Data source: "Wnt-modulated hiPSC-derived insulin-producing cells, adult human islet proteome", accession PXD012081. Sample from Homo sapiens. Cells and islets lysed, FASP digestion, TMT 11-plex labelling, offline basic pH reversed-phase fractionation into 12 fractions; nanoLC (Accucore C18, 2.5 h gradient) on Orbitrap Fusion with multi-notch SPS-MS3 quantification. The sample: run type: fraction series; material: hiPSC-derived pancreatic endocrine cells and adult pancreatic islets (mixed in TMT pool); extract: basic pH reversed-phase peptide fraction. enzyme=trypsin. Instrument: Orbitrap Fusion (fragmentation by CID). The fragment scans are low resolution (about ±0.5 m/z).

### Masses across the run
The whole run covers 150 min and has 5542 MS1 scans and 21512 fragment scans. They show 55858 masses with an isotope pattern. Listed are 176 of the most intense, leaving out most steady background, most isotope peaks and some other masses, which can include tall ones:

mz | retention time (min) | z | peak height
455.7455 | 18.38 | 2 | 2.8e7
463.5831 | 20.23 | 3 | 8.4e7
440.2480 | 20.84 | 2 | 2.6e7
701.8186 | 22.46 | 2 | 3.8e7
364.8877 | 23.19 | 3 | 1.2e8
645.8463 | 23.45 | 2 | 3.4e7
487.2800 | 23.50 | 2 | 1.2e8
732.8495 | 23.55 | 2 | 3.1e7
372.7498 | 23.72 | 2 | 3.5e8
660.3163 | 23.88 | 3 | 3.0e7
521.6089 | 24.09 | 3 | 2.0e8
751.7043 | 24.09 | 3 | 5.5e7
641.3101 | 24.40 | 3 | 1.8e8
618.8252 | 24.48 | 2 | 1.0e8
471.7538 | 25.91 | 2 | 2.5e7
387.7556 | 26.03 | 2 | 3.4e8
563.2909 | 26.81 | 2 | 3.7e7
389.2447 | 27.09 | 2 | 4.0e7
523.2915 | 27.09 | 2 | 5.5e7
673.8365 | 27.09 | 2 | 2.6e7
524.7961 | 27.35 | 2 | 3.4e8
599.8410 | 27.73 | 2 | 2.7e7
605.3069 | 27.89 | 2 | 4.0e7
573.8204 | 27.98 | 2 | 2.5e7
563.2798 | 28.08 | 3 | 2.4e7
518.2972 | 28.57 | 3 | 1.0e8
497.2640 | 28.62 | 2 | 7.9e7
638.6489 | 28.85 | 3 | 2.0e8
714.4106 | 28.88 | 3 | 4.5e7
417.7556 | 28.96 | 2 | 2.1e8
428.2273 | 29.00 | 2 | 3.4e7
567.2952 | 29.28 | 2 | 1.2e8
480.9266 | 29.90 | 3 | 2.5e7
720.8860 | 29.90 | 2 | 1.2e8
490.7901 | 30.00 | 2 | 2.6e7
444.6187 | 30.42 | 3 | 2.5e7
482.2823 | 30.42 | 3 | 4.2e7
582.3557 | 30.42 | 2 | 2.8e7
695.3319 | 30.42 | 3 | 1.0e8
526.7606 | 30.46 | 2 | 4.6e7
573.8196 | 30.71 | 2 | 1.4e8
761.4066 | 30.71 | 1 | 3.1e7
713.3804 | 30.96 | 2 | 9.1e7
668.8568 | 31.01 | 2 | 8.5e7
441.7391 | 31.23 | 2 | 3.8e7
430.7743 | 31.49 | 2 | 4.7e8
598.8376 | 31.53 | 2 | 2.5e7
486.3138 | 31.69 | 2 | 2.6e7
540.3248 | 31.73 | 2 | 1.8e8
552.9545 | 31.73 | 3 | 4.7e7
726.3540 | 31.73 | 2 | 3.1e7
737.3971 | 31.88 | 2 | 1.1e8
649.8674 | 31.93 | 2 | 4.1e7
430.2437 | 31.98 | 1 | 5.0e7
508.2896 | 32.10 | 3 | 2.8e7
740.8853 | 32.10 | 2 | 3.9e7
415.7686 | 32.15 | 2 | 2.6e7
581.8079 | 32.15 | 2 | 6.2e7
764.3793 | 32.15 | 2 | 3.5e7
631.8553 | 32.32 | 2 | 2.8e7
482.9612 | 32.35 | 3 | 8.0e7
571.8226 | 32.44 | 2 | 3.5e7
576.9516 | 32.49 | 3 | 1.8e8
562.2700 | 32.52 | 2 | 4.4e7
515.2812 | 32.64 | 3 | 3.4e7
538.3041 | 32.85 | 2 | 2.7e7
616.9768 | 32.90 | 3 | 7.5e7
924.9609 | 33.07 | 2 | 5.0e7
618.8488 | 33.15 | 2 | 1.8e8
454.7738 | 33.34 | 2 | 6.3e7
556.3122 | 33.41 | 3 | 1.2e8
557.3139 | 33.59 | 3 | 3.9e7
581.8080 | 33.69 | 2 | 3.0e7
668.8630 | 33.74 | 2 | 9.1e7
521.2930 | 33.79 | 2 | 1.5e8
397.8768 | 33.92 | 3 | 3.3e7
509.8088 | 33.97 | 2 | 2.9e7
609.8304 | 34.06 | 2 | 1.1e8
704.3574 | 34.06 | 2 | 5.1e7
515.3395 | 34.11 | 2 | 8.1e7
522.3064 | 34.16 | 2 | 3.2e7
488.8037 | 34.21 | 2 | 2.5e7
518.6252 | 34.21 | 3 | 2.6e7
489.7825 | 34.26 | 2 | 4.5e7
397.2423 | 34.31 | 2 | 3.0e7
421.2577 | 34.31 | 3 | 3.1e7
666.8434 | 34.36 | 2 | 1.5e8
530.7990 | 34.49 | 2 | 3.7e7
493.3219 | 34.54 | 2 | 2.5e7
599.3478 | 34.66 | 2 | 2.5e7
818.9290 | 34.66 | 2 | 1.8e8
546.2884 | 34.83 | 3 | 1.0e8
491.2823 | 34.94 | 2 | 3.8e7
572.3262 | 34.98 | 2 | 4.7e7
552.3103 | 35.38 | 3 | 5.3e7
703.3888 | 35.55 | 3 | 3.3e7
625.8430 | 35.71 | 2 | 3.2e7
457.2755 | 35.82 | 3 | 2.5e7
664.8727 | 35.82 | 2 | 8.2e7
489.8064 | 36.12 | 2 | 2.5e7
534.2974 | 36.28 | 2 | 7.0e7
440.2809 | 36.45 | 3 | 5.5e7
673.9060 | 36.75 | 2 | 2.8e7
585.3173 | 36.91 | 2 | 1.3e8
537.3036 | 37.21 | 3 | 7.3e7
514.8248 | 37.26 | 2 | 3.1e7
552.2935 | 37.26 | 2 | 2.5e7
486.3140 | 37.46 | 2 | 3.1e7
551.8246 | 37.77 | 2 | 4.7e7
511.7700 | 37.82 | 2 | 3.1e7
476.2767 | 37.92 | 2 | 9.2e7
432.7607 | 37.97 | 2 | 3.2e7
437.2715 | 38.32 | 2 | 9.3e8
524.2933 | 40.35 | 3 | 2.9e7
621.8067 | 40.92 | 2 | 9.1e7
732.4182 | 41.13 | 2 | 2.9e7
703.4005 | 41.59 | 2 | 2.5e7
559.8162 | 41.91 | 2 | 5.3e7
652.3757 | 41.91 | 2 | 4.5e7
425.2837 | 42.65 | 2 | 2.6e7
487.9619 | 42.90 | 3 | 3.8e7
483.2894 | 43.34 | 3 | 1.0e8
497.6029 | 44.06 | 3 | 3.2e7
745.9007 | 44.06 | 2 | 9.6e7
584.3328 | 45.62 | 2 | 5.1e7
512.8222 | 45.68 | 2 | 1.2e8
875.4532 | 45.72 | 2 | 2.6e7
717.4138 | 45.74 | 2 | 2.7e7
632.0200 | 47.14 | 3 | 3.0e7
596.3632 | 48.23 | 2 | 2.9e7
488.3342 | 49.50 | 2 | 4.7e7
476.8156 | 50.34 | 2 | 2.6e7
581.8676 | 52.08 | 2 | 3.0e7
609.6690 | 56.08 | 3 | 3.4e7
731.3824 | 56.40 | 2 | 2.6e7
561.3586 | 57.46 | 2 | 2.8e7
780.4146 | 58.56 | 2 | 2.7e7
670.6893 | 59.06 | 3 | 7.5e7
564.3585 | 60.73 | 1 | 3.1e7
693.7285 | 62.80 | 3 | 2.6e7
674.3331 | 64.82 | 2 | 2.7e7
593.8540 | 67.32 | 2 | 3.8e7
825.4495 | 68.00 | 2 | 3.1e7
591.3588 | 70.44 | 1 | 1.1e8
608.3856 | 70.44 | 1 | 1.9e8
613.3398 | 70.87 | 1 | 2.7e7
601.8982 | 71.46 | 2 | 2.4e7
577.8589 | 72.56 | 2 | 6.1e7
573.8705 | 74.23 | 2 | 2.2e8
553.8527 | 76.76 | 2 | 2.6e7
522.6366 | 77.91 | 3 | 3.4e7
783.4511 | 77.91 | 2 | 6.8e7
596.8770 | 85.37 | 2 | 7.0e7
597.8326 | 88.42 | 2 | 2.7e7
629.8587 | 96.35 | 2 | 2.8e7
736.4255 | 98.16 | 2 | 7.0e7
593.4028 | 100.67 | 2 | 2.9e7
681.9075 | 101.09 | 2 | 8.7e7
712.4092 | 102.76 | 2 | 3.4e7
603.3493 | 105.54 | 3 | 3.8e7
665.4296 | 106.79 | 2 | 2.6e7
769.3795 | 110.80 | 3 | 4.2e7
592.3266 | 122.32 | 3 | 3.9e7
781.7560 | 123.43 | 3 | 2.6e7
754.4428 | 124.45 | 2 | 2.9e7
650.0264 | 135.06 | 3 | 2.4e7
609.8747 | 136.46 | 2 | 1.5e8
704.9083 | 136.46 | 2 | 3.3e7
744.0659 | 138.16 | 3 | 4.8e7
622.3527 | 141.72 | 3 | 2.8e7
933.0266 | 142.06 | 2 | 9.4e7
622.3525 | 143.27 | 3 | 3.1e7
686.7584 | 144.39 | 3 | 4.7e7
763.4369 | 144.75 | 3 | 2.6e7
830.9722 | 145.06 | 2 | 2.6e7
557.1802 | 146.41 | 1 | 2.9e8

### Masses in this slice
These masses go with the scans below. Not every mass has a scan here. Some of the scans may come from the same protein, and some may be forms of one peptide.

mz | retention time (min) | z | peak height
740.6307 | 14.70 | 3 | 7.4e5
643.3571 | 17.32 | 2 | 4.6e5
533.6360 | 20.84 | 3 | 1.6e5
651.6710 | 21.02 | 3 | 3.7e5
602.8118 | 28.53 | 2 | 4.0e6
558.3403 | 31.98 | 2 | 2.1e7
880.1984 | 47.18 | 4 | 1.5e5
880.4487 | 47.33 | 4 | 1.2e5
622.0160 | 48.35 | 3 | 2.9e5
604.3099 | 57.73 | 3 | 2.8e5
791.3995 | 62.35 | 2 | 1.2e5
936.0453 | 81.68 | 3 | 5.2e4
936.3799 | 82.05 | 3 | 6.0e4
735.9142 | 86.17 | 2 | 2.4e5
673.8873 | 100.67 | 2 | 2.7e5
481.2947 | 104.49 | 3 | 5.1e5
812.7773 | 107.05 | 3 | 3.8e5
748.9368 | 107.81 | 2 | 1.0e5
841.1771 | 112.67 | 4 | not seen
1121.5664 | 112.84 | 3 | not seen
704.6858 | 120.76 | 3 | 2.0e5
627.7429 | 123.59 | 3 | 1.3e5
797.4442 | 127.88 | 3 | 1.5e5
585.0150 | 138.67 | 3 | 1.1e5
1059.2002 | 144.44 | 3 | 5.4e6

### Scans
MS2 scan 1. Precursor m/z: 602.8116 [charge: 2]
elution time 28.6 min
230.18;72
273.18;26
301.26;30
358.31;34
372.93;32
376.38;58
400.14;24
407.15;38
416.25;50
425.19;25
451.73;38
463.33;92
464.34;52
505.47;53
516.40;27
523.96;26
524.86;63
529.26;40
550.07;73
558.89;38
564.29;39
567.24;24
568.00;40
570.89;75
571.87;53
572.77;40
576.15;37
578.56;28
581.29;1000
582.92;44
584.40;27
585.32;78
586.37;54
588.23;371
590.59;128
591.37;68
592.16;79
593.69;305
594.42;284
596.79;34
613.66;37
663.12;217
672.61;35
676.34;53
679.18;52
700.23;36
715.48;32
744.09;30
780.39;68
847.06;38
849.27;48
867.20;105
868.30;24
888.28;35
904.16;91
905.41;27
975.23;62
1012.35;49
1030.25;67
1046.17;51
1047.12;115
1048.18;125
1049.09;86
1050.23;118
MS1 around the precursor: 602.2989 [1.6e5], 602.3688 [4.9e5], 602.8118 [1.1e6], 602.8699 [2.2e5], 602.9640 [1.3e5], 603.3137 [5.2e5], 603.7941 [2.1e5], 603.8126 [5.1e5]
Annotation: y3 +SYR = 425.19, y6 +SST = 700.23, y7 +F = 847.06, y8 +G = 904.16, b4 = 592.16, b5 +S = 679.18, b6 +T = 780.39, b7 +S = 867.20, b8 +Y = 1030.25, b7-H2O = 849.27, b8-H2O = 1012.35, precursor-H2O^2 = 593.69, precursor-NH3^2 = 594.42, b7 M+1 = 868.30
Assignment: (+229.16)-AGFSSTSYR
Match confidence: 99%

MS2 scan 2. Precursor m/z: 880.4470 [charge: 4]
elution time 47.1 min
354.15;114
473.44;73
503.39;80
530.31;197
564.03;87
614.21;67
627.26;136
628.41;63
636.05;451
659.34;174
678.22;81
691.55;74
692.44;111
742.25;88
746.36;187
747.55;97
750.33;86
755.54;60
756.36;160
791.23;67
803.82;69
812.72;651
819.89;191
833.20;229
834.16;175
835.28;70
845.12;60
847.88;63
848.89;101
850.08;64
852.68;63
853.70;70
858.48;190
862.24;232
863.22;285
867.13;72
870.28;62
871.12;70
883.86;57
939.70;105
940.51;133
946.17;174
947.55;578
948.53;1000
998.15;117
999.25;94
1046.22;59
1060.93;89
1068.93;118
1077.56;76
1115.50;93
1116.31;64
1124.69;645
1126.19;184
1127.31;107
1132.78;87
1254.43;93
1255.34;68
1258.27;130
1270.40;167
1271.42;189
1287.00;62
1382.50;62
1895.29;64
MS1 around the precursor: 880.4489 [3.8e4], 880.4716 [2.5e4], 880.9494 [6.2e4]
Annotation: y5 = 530.31, y6 +E = 659.34, y7 +S = 746.36, y8 +S = 833.20, y9 +L = 946.17, y9^2 = 473.44, y12 +PQV = 1270.40, y12^2 = 636.05, y15^2 +PQQ = 812.72, y17^2 +QQ = 940.51, y19^2 +QQ = 1068.93, y20^2 +Q = 1132.78, b3 +(+229.16)-QQQ = 614.21, b4 +Q = 742.25, b5 +Q = 870.28, b6 +Q = 998.15, b7 +Q = 1126.19, b8 +Q = 1254.43, b9 +Q = 1382.50, b11^2 +QQ = 819.89, b12^2 +Q = 883.86, b15^2 +QPQ = 1060.93, b16^2 +Q = 1124.69, b16-H2O^2 = 1115.50, y7 M+1 = 747.55, b6 M+1 = 999.25, b7 M+1 = 1127.31, b8 M+1 = 1255.34
Assignment: (+229.16)-QQQQQQQQQQQQQPQQPQVLSSEGGQLR at M+1
Match confidence: 50%
Close rivals: (+229.16)-QQQQQQQQQQQQQ(+0.98)PQQPQVLSSEGGQLR 5%; (+229.16)-QQQQQQ(+0.98)QQQQQQQPQQPQVLSSEGGQLR 5%; other 40%

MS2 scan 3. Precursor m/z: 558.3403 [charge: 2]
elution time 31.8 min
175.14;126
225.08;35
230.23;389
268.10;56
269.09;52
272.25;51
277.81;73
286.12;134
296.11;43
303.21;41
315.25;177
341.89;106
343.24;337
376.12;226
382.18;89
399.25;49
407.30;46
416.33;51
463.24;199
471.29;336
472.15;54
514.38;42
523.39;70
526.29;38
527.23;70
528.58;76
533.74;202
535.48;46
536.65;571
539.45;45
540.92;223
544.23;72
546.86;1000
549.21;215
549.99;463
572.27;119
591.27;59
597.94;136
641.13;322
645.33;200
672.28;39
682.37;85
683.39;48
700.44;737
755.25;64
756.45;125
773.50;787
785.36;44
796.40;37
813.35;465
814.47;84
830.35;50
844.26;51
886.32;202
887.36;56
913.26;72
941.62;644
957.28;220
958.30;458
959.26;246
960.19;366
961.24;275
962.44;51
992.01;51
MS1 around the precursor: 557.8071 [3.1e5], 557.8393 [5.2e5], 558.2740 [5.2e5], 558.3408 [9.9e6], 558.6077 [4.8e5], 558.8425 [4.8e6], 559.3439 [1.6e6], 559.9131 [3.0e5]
Annotation: y1 +R = 175.14, y2 +Q = 303.21, y3 +L = 416.33, y5 +TQ = 645.33, y6 +Q = 773.50, b1 +(+229.16)-I = 343.24, b2 +Q = 471.29, b3 +T = 572.27, b4 +Q = 700.44, b5 +L = 813.35, b6 +Q = 941.62, y2-NH3 = 286.12, y3-NH3 = 399.25, y4-H2O = 526.29, y4-NH3 = 527.23, y6-NH3 = 756.45, b4-H2O = 682.37, b5-NH3 = 796.40, a1 = 315.25, precursor-H2O^2 = 549.21, b2 M+1 = 472.15, b5 M+1 = 814.47
Assignment: (+229.16)-IQTQLQR
Match confidence: 99%

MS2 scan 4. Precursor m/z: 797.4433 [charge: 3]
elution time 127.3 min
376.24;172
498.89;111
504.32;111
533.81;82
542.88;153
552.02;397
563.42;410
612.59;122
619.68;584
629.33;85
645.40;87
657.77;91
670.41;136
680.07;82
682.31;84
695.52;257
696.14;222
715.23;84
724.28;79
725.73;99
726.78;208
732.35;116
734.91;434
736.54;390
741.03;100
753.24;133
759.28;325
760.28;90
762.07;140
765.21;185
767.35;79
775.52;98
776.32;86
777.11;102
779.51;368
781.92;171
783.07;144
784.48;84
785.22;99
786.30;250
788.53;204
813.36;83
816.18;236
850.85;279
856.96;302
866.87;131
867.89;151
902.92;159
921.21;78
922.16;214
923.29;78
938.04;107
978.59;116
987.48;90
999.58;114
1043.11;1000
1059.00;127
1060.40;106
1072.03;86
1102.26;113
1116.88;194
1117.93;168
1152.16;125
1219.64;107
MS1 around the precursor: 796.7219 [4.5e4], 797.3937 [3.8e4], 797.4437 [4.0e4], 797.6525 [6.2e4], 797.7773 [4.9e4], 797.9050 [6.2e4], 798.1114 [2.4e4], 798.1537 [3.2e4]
Annotation: y6 = 759.28, y7 +Y = 922.16, b2 +(+229.16)-QK(+229.16) = 715.23, b3 +A = 786.30, b5^2 +PL = 498.89, b6^2 +E = 563.42, b7^2 +I = 619.68, b8^2 +T = 670.41, b9^2 +E = 734.91, b10^2 +Y = 816.18, b14^2 = 1059.00, y6 M+1 = 760.28, y7 M+1 = 923.29
Assignment: (+229.16)-QK(+229.16)APLEITEYPC(+57.02)VEVR
Match confidence: 99%

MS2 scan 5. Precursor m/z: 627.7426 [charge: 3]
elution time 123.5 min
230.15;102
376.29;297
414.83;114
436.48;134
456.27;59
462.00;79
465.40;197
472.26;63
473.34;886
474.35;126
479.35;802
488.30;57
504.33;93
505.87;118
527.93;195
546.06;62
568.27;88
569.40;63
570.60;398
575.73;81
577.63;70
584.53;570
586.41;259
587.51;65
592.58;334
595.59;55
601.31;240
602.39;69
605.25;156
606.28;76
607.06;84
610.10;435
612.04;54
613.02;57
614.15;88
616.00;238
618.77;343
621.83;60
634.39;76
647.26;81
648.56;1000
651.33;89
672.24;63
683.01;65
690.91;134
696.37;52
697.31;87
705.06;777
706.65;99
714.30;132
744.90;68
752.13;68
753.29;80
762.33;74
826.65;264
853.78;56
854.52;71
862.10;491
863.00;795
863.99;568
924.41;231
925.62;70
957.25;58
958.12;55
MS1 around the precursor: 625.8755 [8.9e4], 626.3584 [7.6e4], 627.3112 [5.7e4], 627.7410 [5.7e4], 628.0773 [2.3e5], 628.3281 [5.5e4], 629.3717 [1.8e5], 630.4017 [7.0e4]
Annotation: y1 +K(+229.16) = 376.29, y2 +P = 473.34, y3 +L = 586.41, b5^2 = 479.35, b7^2 +PL = 584.53, b8^2 +Q = 648.56, b9^2 +L = 705.06, y2-NH3 = 456.27, y2 M+1 = 474.35, y3 M+1 = 587.51
Assignment: (+229.16)-GALK(+229.16)EPLQLPK(+229.16)
Match confidence: 99%

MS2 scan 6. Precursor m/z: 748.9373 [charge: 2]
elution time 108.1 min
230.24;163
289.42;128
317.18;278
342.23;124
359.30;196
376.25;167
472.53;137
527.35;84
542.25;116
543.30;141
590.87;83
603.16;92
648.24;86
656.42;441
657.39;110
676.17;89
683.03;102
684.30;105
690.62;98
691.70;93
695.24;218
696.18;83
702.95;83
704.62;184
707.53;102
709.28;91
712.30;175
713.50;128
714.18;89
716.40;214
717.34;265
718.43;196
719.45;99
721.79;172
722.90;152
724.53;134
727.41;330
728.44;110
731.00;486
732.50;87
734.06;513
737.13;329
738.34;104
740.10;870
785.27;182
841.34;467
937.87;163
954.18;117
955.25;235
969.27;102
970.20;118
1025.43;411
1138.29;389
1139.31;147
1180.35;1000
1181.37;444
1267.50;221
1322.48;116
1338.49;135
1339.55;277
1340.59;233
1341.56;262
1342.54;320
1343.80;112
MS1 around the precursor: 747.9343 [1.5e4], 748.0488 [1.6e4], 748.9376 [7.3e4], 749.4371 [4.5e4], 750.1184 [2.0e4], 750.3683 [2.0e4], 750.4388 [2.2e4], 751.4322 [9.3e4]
Annotation: y3 +PSR = 359.30, y5 +AL = 543.30, y6 +L = 656.42, y7 +E = 785.27, y9 +GL = 955.25, y11 +PQ = 1180.35, y11^2 = 590.87, b1 +(+229.16)-S = 317.18, b3 +PQ = 542.25, b5 +GL = 712.30, b6 +E = 841.34, b8 +LA = 1025.43, b9 +L = 1138.29, b11 +PS = 1322.48, b5-NH3 = 695.24, a5 = 684.30, precursor-H2O^2 = 740.10, y6 M+1 = 657.39, b5-NH3 M+1 = 696.18, b9 M+1 = 1139.31, y11 M+1 = 1181.37
Assignment: (+229.16)-SPQGLELALPSR
Match confidence: 99%

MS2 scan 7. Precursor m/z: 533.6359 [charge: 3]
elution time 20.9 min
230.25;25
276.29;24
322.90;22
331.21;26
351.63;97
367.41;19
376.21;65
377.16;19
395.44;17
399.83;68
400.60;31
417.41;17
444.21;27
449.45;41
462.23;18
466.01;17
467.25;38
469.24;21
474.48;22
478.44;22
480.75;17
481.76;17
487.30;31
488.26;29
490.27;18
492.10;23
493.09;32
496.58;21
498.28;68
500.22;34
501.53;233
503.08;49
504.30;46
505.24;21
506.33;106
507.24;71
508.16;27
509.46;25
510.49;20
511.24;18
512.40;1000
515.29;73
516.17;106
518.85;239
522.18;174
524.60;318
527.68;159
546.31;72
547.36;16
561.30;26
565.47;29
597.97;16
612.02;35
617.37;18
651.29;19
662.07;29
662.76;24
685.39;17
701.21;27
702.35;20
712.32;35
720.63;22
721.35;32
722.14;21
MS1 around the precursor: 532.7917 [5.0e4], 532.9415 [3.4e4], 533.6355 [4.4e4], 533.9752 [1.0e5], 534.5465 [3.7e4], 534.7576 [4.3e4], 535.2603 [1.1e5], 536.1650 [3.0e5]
Annotation: y5 = 487.30, y11^2 = 506.33, b2^2 +(+229.16)-K(+229.16)D = 351.63, b6-H2O^2 = 518.85
Assignment: (+229.16)-K(+229.16)DSPPAGSPAGR at M+1
Match confidence: 55%
Close rivals: other 45%

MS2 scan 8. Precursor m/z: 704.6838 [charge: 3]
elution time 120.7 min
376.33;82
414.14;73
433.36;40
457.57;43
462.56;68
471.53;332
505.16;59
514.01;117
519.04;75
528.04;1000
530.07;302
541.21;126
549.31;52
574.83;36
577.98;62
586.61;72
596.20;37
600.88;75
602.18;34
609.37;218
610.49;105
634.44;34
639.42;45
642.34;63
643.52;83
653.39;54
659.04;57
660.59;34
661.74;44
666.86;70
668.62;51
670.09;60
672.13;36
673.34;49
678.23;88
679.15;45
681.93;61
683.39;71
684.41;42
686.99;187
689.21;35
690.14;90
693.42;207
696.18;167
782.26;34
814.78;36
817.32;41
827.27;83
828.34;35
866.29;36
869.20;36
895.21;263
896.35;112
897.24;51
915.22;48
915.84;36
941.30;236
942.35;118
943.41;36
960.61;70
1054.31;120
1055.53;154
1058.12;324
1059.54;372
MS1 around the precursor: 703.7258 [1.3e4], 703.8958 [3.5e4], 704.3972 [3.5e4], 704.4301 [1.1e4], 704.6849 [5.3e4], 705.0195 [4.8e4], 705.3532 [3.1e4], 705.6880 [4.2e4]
Annotation: y7 = 895.21, y8 +Y = 1058.12, y8^2 = 530.07, y10^2 +NI = 643.52, b2 +(+229.16)-LA = 414.14, b4 +LD = 642.34, b6 +GQ = 827.27, b7 +N = 941.30, b8 +I = 1054.31, b8^2 = 528.04, b9^2 +Y = 609.37, b12^2 +N(+0.98)AC(+57.02) = 782.26, b11-H2O^2 = 693.42, b6 M+1 = 828.34, y7 M+1 = 896.35, b7 M+1 = 942.35
Assignment: (+229.16)-LALDGQNIYN(+0.98)AC(+57.02)C(+57.02)TLR
Match confidence: 65%
Close rivals: other 35%

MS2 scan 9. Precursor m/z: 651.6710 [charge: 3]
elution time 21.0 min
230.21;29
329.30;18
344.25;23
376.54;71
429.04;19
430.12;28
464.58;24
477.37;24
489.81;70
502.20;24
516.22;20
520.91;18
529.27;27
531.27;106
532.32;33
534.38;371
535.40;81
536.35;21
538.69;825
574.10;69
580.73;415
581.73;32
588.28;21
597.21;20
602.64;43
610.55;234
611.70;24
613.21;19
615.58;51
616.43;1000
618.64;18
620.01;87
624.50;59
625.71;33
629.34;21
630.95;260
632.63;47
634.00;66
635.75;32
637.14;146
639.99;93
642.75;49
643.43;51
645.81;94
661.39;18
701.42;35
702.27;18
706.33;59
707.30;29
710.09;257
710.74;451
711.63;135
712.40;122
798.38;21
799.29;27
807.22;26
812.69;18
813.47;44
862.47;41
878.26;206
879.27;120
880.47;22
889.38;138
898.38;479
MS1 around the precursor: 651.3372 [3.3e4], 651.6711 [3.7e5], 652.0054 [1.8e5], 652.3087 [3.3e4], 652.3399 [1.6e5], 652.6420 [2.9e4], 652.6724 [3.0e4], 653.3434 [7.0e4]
Annotation: y2 +TK(+229.16) = 477.37, y3 +G = 534.38, y5 +GD = 706.33, y7 +AT = 878.26, y11^2 = 634.00, b3 +(+229.16)-VSD = 531.27, b8^2 = 538.69, b10^2 +AT = 624.50, b12^2 +GD = 710.74, precursor-H2O^3 = 645.81, b3 M+1 = 532.32, y3 M+1 = 535.40, y5 M+1 = 707.30, y7 M+1 = 879.27
Assignment: (+229.16)-VSDREGSDATGDGTK(+229.16)
Match confidence: 99%

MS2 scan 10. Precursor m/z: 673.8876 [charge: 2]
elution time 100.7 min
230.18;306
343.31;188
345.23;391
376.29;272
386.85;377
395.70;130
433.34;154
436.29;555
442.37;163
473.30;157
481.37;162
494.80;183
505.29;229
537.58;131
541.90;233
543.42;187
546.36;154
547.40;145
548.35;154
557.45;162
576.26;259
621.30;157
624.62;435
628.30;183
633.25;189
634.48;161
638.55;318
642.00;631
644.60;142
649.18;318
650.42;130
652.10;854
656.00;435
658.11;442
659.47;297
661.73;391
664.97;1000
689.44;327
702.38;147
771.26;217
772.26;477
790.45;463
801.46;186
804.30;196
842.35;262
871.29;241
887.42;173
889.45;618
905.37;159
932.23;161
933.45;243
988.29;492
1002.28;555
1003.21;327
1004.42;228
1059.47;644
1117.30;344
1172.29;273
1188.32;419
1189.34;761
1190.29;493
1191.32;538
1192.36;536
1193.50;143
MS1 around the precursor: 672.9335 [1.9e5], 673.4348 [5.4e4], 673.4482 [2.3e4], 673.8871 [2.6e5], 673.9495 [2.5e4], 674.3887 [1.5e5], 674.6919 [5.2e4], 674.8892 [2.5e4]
Annotation: y5 = 557.45, y6 +T = 658.11, y7 +L = 771.26, y8 +A = 842.35, y9 +C(+57.02) = 1002.28, b1 +(+229.16)-D = 345.23, b2 +C(+57.02) = 505.29, b3 +A = 576.26, b4 +L = 689.44, b5 +T = 790.45, b6 +V = 889.45, b7 +V = 988.29, b8 +A = 1059.47, b6-H2O = 871.29, a3 = 548.35, precursor-H2O^2 = 664.97, y9 M+1 = 1003.21
Assignment: (+229.16)-DC(+57.02)ALTVVALR
Match confidence: 99%

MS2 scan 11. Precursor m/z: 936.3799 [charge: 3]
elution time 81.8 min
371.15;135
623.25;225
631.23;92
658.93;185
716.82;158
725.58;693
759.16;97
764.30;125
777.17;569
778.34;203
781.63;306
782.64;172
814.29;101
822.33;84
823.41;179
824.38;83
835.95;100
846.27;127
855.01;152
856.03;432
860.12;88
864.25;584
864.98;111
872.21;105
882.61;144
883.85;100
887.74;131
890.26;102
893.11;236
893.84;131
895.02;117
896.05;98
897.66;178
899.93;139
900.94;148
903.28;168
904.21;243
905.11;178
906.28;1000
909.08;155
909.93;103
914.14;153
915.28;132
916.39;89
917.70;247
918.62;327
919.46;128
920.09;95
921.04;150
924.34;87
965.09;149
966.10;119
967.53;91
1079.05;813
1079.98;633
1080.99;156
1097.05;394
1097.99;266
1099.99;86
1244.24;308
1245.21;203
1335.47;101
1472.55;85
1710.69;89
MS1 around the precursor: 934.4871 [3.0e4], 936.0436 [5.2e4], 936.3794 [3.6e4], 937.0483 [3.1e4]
Annotation: y6 = 777.17, y8 +C(+57.02)C(+57.02) = 1097.05, y9 +F = 1244.24, y14^2 = 864.25, y15^2 +N = 921.04, b6 = 965.09, b7 +N = 1079.05, b11^2 = 725.58, b12^2 +L = 781.63, y6-H2O = 759.16, y7-NH3 = 920.09, b13-H2O^2 = 846.27, b13^2 or y14-H2O^2 = 855.01, y6 M+1 = 778.34, b7 M+1 = 1079.98, y8 M+1 = 1097.99, y9 M+1 = 1245.21
Assignment: (+229.16)-TAC(+57.02)DC(+57.02)QNPSADLFC(+57.02)C(+57.02)PEC(+57.02)DTR at M+1
Match confidence: 85%
Close rivals: other 15%

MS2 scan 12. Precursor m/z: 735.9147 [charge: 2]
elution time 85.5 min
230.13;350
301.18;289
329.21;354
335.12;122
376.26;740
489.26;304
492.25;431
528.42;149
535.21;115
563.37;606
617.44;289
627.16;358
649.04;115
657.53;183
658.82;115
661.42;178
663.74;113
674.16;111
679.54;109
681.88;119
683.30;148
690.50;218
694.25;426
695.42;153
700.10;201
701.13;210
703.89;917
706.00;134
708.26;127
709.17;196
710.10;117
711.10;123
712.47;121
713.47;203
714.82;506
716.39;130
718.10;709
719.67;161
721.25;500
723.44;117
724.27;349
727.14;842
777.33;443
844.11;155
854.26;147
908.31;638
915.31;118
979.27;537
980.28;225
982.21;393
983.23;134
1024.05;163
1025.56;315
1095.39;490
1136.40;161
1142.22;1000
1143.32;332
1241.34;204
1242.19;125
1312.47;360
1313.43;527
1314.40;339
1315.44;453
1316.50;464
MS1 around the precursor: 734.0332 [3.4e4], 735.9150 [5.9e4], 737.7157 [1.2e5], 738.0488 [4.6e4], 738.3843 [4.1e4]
Annotation: y1 +K(+229.16) = 376.26, y2 +I = 489.26, y3 +Q = 617.44, y4 +C(+57.02) = 777.33, y5 +M = 908.31, y6 +A = 979.27, y7 +Y = 1142.22, b1 +(+229.16)-V = 329.21, b2 +Y = 492.25, b3 +A = 563.37, b4 +M = 694.25, b5 +C(+57.02) = 854.26, b6 +Q = 982.21, b7 +I = 1095.39, a1 = 301.18, a3 = 535.21, precursor-H2O^2 = 727.14, b4 M+1 = 695.42, y6 M+1 = 980.28, b6 M+1 = 983.23, y7 M+1 = 1143.32
Assignment: (+229.16)-VYAMC(+57.02)QIK(+229.16)
Match confidence: 99%

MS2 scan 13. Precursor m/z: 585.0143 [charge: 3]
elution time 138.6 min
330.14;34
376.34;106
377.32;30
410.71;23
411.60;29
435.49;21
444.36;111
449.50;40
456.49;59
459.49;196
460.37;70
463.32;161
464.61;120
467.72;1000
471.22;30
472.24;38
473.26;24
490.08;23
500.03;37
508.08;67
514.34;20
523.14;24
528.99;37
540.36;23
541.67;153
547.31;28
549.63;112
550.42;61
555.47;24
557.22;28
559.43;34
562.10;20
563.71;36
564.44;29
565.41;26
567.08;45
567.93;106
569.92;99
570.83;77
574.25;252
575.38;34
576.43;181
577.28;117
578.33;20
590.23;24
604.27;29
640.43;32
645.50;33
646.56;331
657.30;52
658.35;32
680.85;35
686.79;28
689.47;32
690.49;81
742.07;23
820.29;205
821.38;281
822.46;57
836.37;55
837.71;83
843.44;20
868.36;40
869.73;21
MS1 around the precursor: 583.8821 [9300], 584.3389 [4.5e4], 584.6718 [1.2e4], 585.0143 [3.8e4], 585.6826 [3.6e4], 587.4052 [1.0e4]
Annotation: y1 +K(+229.16) = 376.34, y2 +S = 463.32, y3 +I = 576.43, y6^2 +PPY = 467.72, b2 +(+229.16)-IT = 444.36, b6^2 = 459.49, y3-NH3 = 559.43, b4-NH3 = 640.43, y1 M+1 = 377.32
Assignment: (+229.16)-ITVNYPPYISK(+229.16)
Match confidence: 99%

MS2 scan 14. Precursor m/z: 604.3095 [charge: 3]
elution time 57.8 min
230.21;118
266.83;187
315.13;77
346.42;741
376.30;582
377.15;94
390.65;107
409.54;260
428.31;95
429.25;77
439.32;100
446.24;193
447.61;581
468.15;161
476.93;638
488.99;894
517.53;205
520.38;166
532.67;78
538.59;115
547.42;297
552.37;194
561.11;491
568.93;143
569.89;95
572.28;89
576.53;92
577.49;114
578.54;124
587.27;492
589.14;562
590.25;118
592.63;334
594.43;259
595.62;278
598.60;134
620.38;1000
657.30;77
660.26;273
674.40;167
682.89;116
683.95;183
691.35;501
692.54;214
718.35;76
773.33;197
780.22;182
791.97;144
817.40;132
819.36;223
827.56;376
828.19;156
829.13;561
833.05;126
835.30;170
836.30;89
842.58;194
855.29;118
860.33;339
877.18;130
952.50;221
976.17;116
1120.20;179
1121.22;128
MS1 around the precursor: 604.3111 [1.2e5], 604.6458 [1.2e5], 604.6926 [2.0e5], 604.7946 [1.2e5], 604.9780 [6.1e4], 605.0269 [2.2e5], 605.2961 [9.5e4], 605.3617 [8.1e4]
Annotation: y1 +K(+229.16) = 376.30, y2 +A = 447.61, y3 +F = 594.43, y4 +P = 691.35, y4^2 = 346.42, y7^2 +VGS = 468.15, b6^2 = 439.32, b7^2 +V = 488.99, b8^2 +G = 517.53, b9^2 +S = 561.11, b11^2 +PF = 682.89, b12^2 +A = 718.35, precursor-H2O^3 = 598.60, y1 M+1 = 377.15, y4 M+1 = 692.54
Assignment: (+229.16)-DGNSC(+57.02)NVGSPFAK(+229.16)
Match confidence: 99%

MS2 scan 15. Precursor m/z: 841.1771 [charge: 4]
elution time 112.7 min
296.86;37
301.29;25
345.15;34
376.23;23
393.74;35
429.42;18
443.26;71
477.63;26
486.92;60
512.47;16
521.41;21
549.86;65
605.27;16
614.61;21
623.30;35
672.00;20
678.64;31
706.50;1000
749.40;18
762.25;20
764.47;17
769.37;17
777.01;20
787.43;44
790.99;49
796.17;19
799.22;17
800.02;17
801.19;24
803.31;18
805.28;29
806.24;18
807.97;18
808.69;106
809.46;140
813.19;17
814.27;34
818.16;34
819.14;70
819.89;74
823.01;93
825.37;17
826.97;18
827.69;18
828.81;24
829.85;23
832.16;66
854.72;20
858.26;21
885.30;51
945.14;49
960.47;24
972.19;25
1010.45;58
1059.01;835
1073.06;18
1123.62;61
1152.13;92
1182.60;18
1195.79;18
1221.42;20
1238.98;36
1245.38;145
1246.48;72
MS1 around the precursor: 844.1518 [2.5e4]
Annotation: y18^2 = 1010.45, y19^2 +P = 1059.01, y19^3 = 706.50, y20^2 +E = 1123.62, y21^2 +G = 1152.13, b1 +(+229.16)-A = 301.29, b11 = 1245.38, b11 M+1 = 1246.48
Assignment: (+229.16)-APPPPPVSSGEPPTLGENPDGLSQEQLEHR
Match confidence: 90%

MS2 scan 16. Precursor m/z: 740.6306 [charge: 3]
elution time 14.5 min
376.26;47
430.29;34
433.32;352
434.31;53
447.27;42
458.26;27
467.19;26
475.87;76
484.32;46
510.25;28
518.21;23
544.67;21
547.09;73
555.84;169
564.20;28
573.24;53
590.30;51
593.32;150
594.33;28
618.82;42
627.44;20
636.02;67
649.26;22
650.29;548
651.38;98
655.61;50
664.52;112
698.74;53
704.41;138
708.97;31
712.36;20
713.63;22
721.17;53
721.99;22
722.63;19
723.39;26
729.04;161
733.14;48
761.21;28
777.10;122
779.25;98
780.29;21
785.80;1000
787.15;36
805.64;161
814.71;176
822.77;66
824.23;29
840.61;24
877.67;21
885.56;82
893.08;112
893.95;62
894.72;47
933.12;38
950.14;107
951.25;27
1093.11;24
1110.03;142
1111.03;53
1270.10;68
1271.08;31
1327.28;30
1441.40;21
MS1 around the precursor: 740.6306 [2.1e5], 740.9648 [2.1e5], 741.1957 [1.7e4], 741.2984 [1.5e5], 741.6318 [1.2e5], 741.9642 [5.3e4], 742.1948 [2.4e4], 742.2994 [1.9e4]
Annotation: y2 +GK(+229.16) = 433.32, y3 +C(+57.02) = 593.32, y4 +G = 650.29, y5 +E = 779.25, y12^2 = 824.23, b4 = 733.14, b10 = 1441.40, b10^2 = 721.17, b11^2 +E = 785.80, b12^2 +G = 814.71, y5-H2O = 761.21, y8^2 or b7^2 = 555.84, y10^2 or b9^2 = 664.52, b11-H2O^2 or b11-NH3^2 = 777.10, b12-H2O^2 or b12-NH3^2 = 805.64, b13-H2O^2 or b13-NH3^2 = 885.56, b5 or y6 = 893.08, b6 or y7 = 950.14, b7 or y8 = 1110.03, y2 M+1 = 434.31, y3 M+1 = 594.33, y4 M+1 = 651.38, y5 M+1 = 780.29
Assignment: (+229.16)-NNDC(+57.02)C(+57.02)GC(+57.02)C(+57.02)GNEGC(+57.02)GK(+229.16)
Match confidence: 99%

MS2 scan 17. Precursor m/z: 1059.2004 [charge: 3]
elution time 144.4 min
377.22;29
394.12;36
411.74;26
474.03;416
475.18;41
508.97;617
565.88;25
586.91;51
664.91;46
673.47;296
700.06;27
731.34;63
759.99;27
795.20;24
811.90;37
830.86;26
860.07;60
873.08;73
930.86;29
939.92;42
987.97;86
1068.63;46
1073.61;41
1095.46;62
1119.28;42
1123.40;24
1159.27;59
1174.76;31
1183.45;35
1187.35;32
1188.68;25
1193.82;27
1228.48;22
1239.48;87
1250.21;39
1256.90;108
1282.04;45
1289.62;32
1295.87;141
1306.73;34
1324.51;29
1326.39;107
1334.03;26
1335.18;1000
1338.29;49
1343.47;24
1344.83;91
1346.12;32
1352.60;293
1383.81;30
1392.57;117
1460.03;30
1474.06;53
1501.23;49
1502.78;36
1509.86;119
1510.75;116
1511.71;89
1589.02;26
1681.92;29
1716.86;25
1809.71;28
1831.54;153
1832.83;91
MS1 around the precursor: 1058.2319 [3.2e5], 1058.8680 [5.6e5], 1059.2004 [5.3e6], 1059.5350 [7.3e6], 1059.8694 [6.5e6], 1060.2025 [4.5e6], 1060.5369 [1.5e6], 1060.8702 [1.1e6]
Annotation: y8 = 1344.83, y9 +D = 1460.03, y10 +E = 1589.02, y10^2 = 795.20, y15^2 = 1119.28, y17^2 +FQ = 1256.90, y20^2 +N(+0.98)GV = 1392.57, b7 = 1068.63, b8 +C(+57.02) = 1228.48, b12 = 1716.86, b13 +D = 1831.54, b15^2 +K(+229.16)G = 1123.40, b16^2 +A = 1159.27, b17^2 +C(+57.02) = 1239.48, b18^2 +L = 1295.87, b19^2 +L = 1352.60
Assignment: (+229.16)-YN(+0.98)GVFQEC(+57.02)C(+57.02)QAEDK(+229.16)GAC(+57.02)LLPK(+229.16)
Match confidence: 55%
Close rivals: (+229.16)-YNGVFQ(+0.98)EC(+57.02)C(+57.02)QAEDK(+229.16)GAC(+57.02)LLPK(+229.16) 40%

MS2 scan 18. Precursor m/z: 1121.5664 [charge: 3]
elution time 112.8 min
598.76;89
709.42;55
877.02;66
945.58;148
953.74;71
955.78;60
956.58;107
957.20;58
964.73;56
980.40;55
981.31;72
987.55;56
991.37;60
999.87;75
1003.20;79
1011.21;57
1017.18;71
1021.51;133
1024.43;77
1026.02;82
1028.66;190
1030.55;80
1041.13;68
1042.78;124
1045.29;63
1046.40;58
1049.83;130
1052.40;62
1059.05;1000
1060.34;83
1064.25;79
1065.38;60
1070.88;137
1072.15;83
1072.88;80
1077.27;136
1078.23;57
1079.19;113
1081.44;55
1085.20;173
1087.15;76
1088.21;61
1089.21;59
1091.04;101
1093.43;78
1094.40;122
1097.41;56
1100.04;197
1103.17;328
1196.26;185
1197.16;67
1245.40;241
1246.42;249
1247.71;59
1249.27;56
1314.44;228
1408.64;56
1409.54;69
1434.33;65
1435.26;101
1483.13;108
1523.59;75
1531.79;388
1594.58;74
Annotation: y10^2 = 598.76, y12 +PD = 1408.64, y19^2 = 1059.05, y27^2 = 1434.33, y27^3 = 956.58, y28^2 +P = 1483.13, y29^3 +P = 1021.51, b19^2 = 1026.02, b29^2 = 1594.58, b19-H2O^2 = 1017.18, b21-H2O^2 = 1103.17
Assignment: (+229.16)-APPPPPVSSGEPPTLGENPDGLSQEQLEHR at M+1
Match confidence: 35%
Close rivals: (+229.16)-APPPPPVSSGEPPTLGEN(+0.98)PDGLSQEQLEHR 15%; other 50%

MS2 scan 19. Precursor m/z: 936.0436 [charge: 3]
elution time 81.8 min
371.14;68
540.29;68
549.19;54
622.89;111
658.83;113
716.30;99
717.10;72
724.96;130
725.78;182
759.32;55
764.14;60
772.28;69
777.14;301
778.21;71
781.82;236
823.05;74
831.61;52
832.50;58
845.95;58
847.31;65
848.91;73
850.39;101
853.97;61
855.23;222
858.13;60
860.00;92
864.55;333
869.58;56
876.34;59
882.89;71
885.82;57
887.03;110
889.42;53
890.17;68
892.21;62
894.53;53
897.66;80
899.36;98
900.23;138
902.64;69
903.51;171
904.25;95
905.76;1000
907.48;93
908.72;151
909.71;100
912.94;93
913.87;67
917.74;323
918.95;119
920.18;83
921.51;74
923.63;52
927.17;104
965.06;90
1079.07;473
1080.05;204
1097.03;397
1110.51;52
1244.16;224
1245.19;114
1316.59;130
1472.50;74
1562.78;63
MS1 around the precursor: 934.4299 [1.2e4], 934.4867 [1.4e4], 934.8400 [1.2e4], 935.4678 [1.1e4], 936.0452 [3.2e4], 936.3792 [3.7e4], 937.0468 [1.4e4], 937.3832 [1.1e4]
Annotation: y6 = 777.14, y8 +C(+57.02)C(+57.02) = 1097.03, y8^2 = 549.19, y9 +F = 1244.16, y11 +DL = 1472.50, y12^2 +A = 772.28, y14^2 +PS = 864.55, b6 = 965.06, b7 +N = 1079.07, b11^2 = 724.96, b12^2 +L = 781.82, b20^2 = 1316.59, b11-H2O^2 = 716.30, b13^2 or y14-H2O^2 = 855.23, y6 M+1 = 778.21, b7 M+1 = 1080.05, y9 M+1 = 1245.19
Assignment: (+229.16)-TAC(+57.02)DC(+57.02)QNPSADLFC(+57.02)C(+57.02)PEC(+57.02)DTR
Match confidence: 90%

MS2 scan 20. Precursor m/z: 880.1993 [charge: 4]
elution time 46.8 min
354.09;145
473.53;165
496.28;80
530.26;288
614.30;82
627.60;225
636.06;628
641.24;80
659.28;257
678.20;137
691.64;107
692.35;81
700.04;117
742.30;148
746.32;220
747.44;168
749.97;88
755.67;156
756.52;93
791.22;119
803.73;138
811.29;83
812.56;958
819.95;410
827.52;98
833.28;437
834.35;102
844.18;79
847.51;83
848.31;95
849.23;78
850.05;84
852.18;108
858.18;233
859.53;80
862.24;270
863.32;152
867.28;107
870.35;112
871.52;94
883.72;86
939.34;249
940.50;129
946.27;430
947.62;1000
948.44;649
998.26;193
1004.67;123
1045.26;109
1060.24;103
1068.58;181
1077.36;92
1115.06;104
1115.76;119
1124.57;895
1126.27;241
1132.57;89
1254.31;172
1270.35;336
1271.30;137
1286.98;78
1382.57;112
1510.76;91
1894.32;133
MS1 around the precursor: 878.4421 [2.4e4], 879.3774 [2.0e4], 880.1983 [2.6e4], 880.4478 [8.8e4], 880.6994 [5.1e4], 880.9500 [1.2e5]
Annotation: y5 = 530.26, y6 +E = 659.28, y7 +S = 746.32, y8 +S = 833.28, y9 +L = 946.27, y10 +V = 1045.26, y12 +PQ = 1270.35, y12^2 = 636.06, y13^2 +Q = 700.04, y15^2 +PQ = 812.56, y18^2 +QQQ = 1004.67, y19^2 +Q = 1068.58, y20^2 +Q = 1132.57, b3 +(+229.16)-QQQ = 614.30, b4 +Q = 742.30, b5 +Q = 870.35, b6 +Q = 998.26, b7 +Q = 1126.27, b9 +QQ = 1382.57, b10 +Q = 1510.76, b11^2 +Q = 819.95, b16^2 = 1124.57, b19^2 +PQV = 1286.98, y6-H2O = 641.24, b15^2 or y19-NH3^2 = 1060.24, y8 M+1 = 834.35, y12 M+1 = 1271.30
Assignment: (+229.16)-QQQQQQQQQQQQQPQQPQVLSSEGGQLR
Match confidence: 99%

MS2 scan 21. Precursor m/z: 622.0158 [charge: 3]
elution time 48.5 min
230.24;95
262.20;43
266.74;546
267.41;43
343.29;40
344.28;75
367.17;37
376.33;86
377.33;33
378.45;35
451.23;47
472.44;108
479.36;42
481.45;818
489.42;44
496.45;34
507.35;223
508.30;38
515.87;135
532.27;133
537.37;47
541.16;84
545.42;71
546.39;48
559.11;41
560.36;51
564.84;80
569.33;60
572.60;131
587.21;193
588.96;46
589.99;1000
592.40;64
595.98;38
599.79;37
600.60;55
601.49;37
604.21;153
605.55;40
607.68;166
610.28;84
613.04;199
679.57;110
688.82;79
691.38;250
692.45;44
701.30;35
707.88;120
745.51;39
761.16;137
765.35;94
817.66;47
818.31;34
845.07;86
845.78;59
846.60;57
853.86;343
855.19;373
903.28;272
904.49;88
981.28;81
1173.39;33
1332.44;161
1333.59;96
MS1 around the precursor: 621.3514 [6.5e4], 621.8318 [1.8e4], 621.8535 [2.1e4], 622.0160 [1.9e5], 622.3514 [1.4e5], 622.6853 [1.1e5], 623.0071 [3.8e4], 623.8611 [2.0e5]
Annotation: y2 +K(+229.16)R = 532.27, y2^2 = 266.74, y7^2 = 481.45, y9 +PD = 1173.39, y9^2 = 587.21, y11^2 +LA = 679.57, y12^2 +Y = 761.16, b1 +(+229.16)-N = 344.28, b2 +Y = 507.35, b4 +LA = 691.38, b6 +PD = 903.28, b11 = 1332.44, y4-NH3 = 701.30, y7-H2O^2 = 472.44, b9-H2O^2 = 564.84, a3 = 592.40, b2 M+1 = 508.30, b4 M+1 = 692.45, b11 M+1 = 1333.59
Assignment: (+229.16)-NYLAPDATAADK(+229.16)R
Match confidence: 98%

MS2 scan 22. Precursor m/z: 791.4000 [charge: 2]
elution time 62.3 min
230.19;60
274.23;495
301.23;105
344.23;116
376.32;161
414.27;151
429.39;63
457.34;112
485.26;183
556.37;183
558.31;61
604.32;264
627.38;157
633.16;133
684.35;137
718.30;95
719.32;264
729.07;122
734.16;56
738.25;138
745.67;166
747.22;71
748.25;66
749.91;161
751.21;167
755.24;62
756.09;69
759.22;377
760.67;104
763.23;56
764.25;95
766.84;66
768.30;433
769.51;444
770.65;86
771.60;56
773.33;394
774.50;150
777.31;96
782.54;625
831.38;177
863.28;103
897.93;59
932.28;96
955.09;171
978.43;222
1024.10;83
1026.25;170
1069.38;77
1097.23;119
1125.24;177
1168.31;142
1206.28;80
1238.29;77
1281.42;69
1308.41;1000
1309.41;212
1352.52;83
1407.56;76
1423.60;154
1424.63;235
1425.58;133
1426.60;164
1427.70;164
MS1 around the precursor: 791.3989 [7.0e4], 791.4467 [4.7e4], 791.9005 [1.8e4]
Annotation: y2 +VR = 274.23, y6 = 751.21, y6^2 = 376.32, y8 +C(+57.02)I = 1024.10, y9 +T = 1125.24, y10 +I = 1238.29, b1 +(+229.16)-N = 344.23, b2 +I = 457.34, b3 +T = 558.31, b4 +C(+57.02) = 718.30, b5 +I = 831.38, b6 +T = 932.28, b9 +C(+57.02)TD = 1308.41, b10 +V = 1407.56, y5-NH3 = 633.16, y6-NH3 = 734.16, a2 = 429.39, precursor-H2O^2 = 782.54, b9 M+1 = 1309.41
Assignment: (+229.16)-NITC(+57.02)ITC(+57.02)TDVR
Match confidence: 99%

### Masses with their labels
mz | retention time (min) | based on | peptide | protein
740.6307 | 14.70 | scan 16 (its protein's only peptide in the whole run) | (+229.16)-NNDC(+57.02)C(+57.02)GC(+57.02)C(+57.02)GNEGC(+57.02)GK(+229.16) | TM4SF4 (rests on one peptide)
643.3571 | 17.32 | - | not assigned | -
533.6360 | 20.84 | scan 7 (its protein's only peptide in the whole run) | (+229.16)-K(+229.16)DSPPAGSPAGR at M+1 (uncertain) | PRKN, if the peptide is right (rests on one peptide)
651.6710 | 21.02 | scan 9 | (+229.16)-VSDREGSDATGDGTK(+229.16) | NARS1
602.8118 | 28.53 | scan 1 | (+229.16)-AGFSSTSYR | PRPH
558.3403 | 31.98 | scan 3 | (+229.16)-IQTQLQR | ANPEP
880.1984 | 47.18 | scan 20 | (+229.16)-QQQQQQQQQQQQQPQQPQVLSSEGGQLR | POLG
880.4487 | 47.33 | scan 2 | (+229.16)-QQQQQQQQQQQQQPQQPQVLSSEGGQLR at M+1 (uncertain) | POLG, if the peptide is right
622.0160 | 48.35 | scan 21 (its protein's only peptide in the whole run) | (+229.16)-NYLAPDATAADK(+229.16)R | AFF4 (rests on one peptide)
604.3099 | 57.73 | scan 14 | (+229.16)-DGNSC(+57.02)NVGSPFAK(+229.16) | POLG
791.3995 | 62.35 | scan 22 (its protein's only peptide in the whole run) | (+229.16)-NITC(+57.02)ITC(+57.02)TDVR | PRKN (rests on one peptide)
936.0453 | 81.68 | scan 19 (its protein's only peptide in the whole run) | (+229.16)-TAC(+57.02)DC(+57.02)QNPSADLFC(+57.02)C(+57.02)PEC(+57.02)DTR | NELL1 (rests on one peptide)
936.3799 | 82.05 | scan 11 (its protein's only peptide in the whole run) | (+229.16)-TAC(+57.02)DC(+57.02)QNPSADLFC(+57.02)C(+57.02)PEC(+57.02)DTR at M+1 | NELL1 (rests on one peptide)
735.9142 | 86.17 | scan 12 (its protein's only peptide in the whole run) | (+229.16)-VYAMC(+57.02)QIK(+229.16) | SEC24B (rests on one peptide)
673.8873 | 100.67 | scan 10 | (+229.16)-DC(+57.02)ALTVVALR | OTUD6B
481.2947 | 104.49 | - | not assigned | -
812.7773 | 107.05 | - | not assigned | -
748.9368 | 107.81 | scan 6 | (+229.16)-SPQGLELALPSR | ANK2
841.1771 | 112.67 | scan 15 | (+229.16)-APPPPPVSSGEPPTLGENPDGLSQEQLEHR | BCL9
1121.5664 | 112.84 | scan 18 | (+229.16)-APPPPPVSSGEPPTLGENPDGLSQEQLEHR at M+1 (only a guess) | BCL9, if the peptide is right
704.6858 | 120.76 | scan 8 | (+229.16)-LALDGQNIYN(+0.98)AC(+57.02)C(+57.02)TLR (uncertain) | PTBP2, if the peptide is right
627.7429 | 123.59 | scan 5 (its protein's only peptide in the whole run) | (+229.16)-GALK(+229.16)EPLQLPK(+229.16) | KALRN (rests on one peptide)
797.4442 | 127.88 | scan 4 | (+229.16)-QK(+229.16)APLEITEYPC(+57.02)VEVR | ANK2
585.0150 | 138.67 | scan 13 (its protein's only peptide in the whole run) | (+229.16)-ITVNYPPYISK(+229.16) | OPCML (rests on one peptide)
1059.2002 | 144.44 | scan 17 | (+229.16)-YN(+0.98)GVFQEC(+57.02)C(+57.02)QAEDK(+229.16)GAC(+57.02)LLPK(+229.16) (site uncertain) | ALB of Bos taurus, a contaminant

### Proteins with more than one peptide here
- Scans 4 and 6: 2 peptides of Ankyrin-2 (ANK2, Q01484). These scans cover residues 1605-1620 and 2405-2416 of its 3957 residues.
- Scans 14 and 20: 2 peptides of DNA polymerase subunit gamma-1 (POLG, P54098). These scans cover residues 43-70 and 756-768 of its 1239 residues. Scan 2 may belong here too.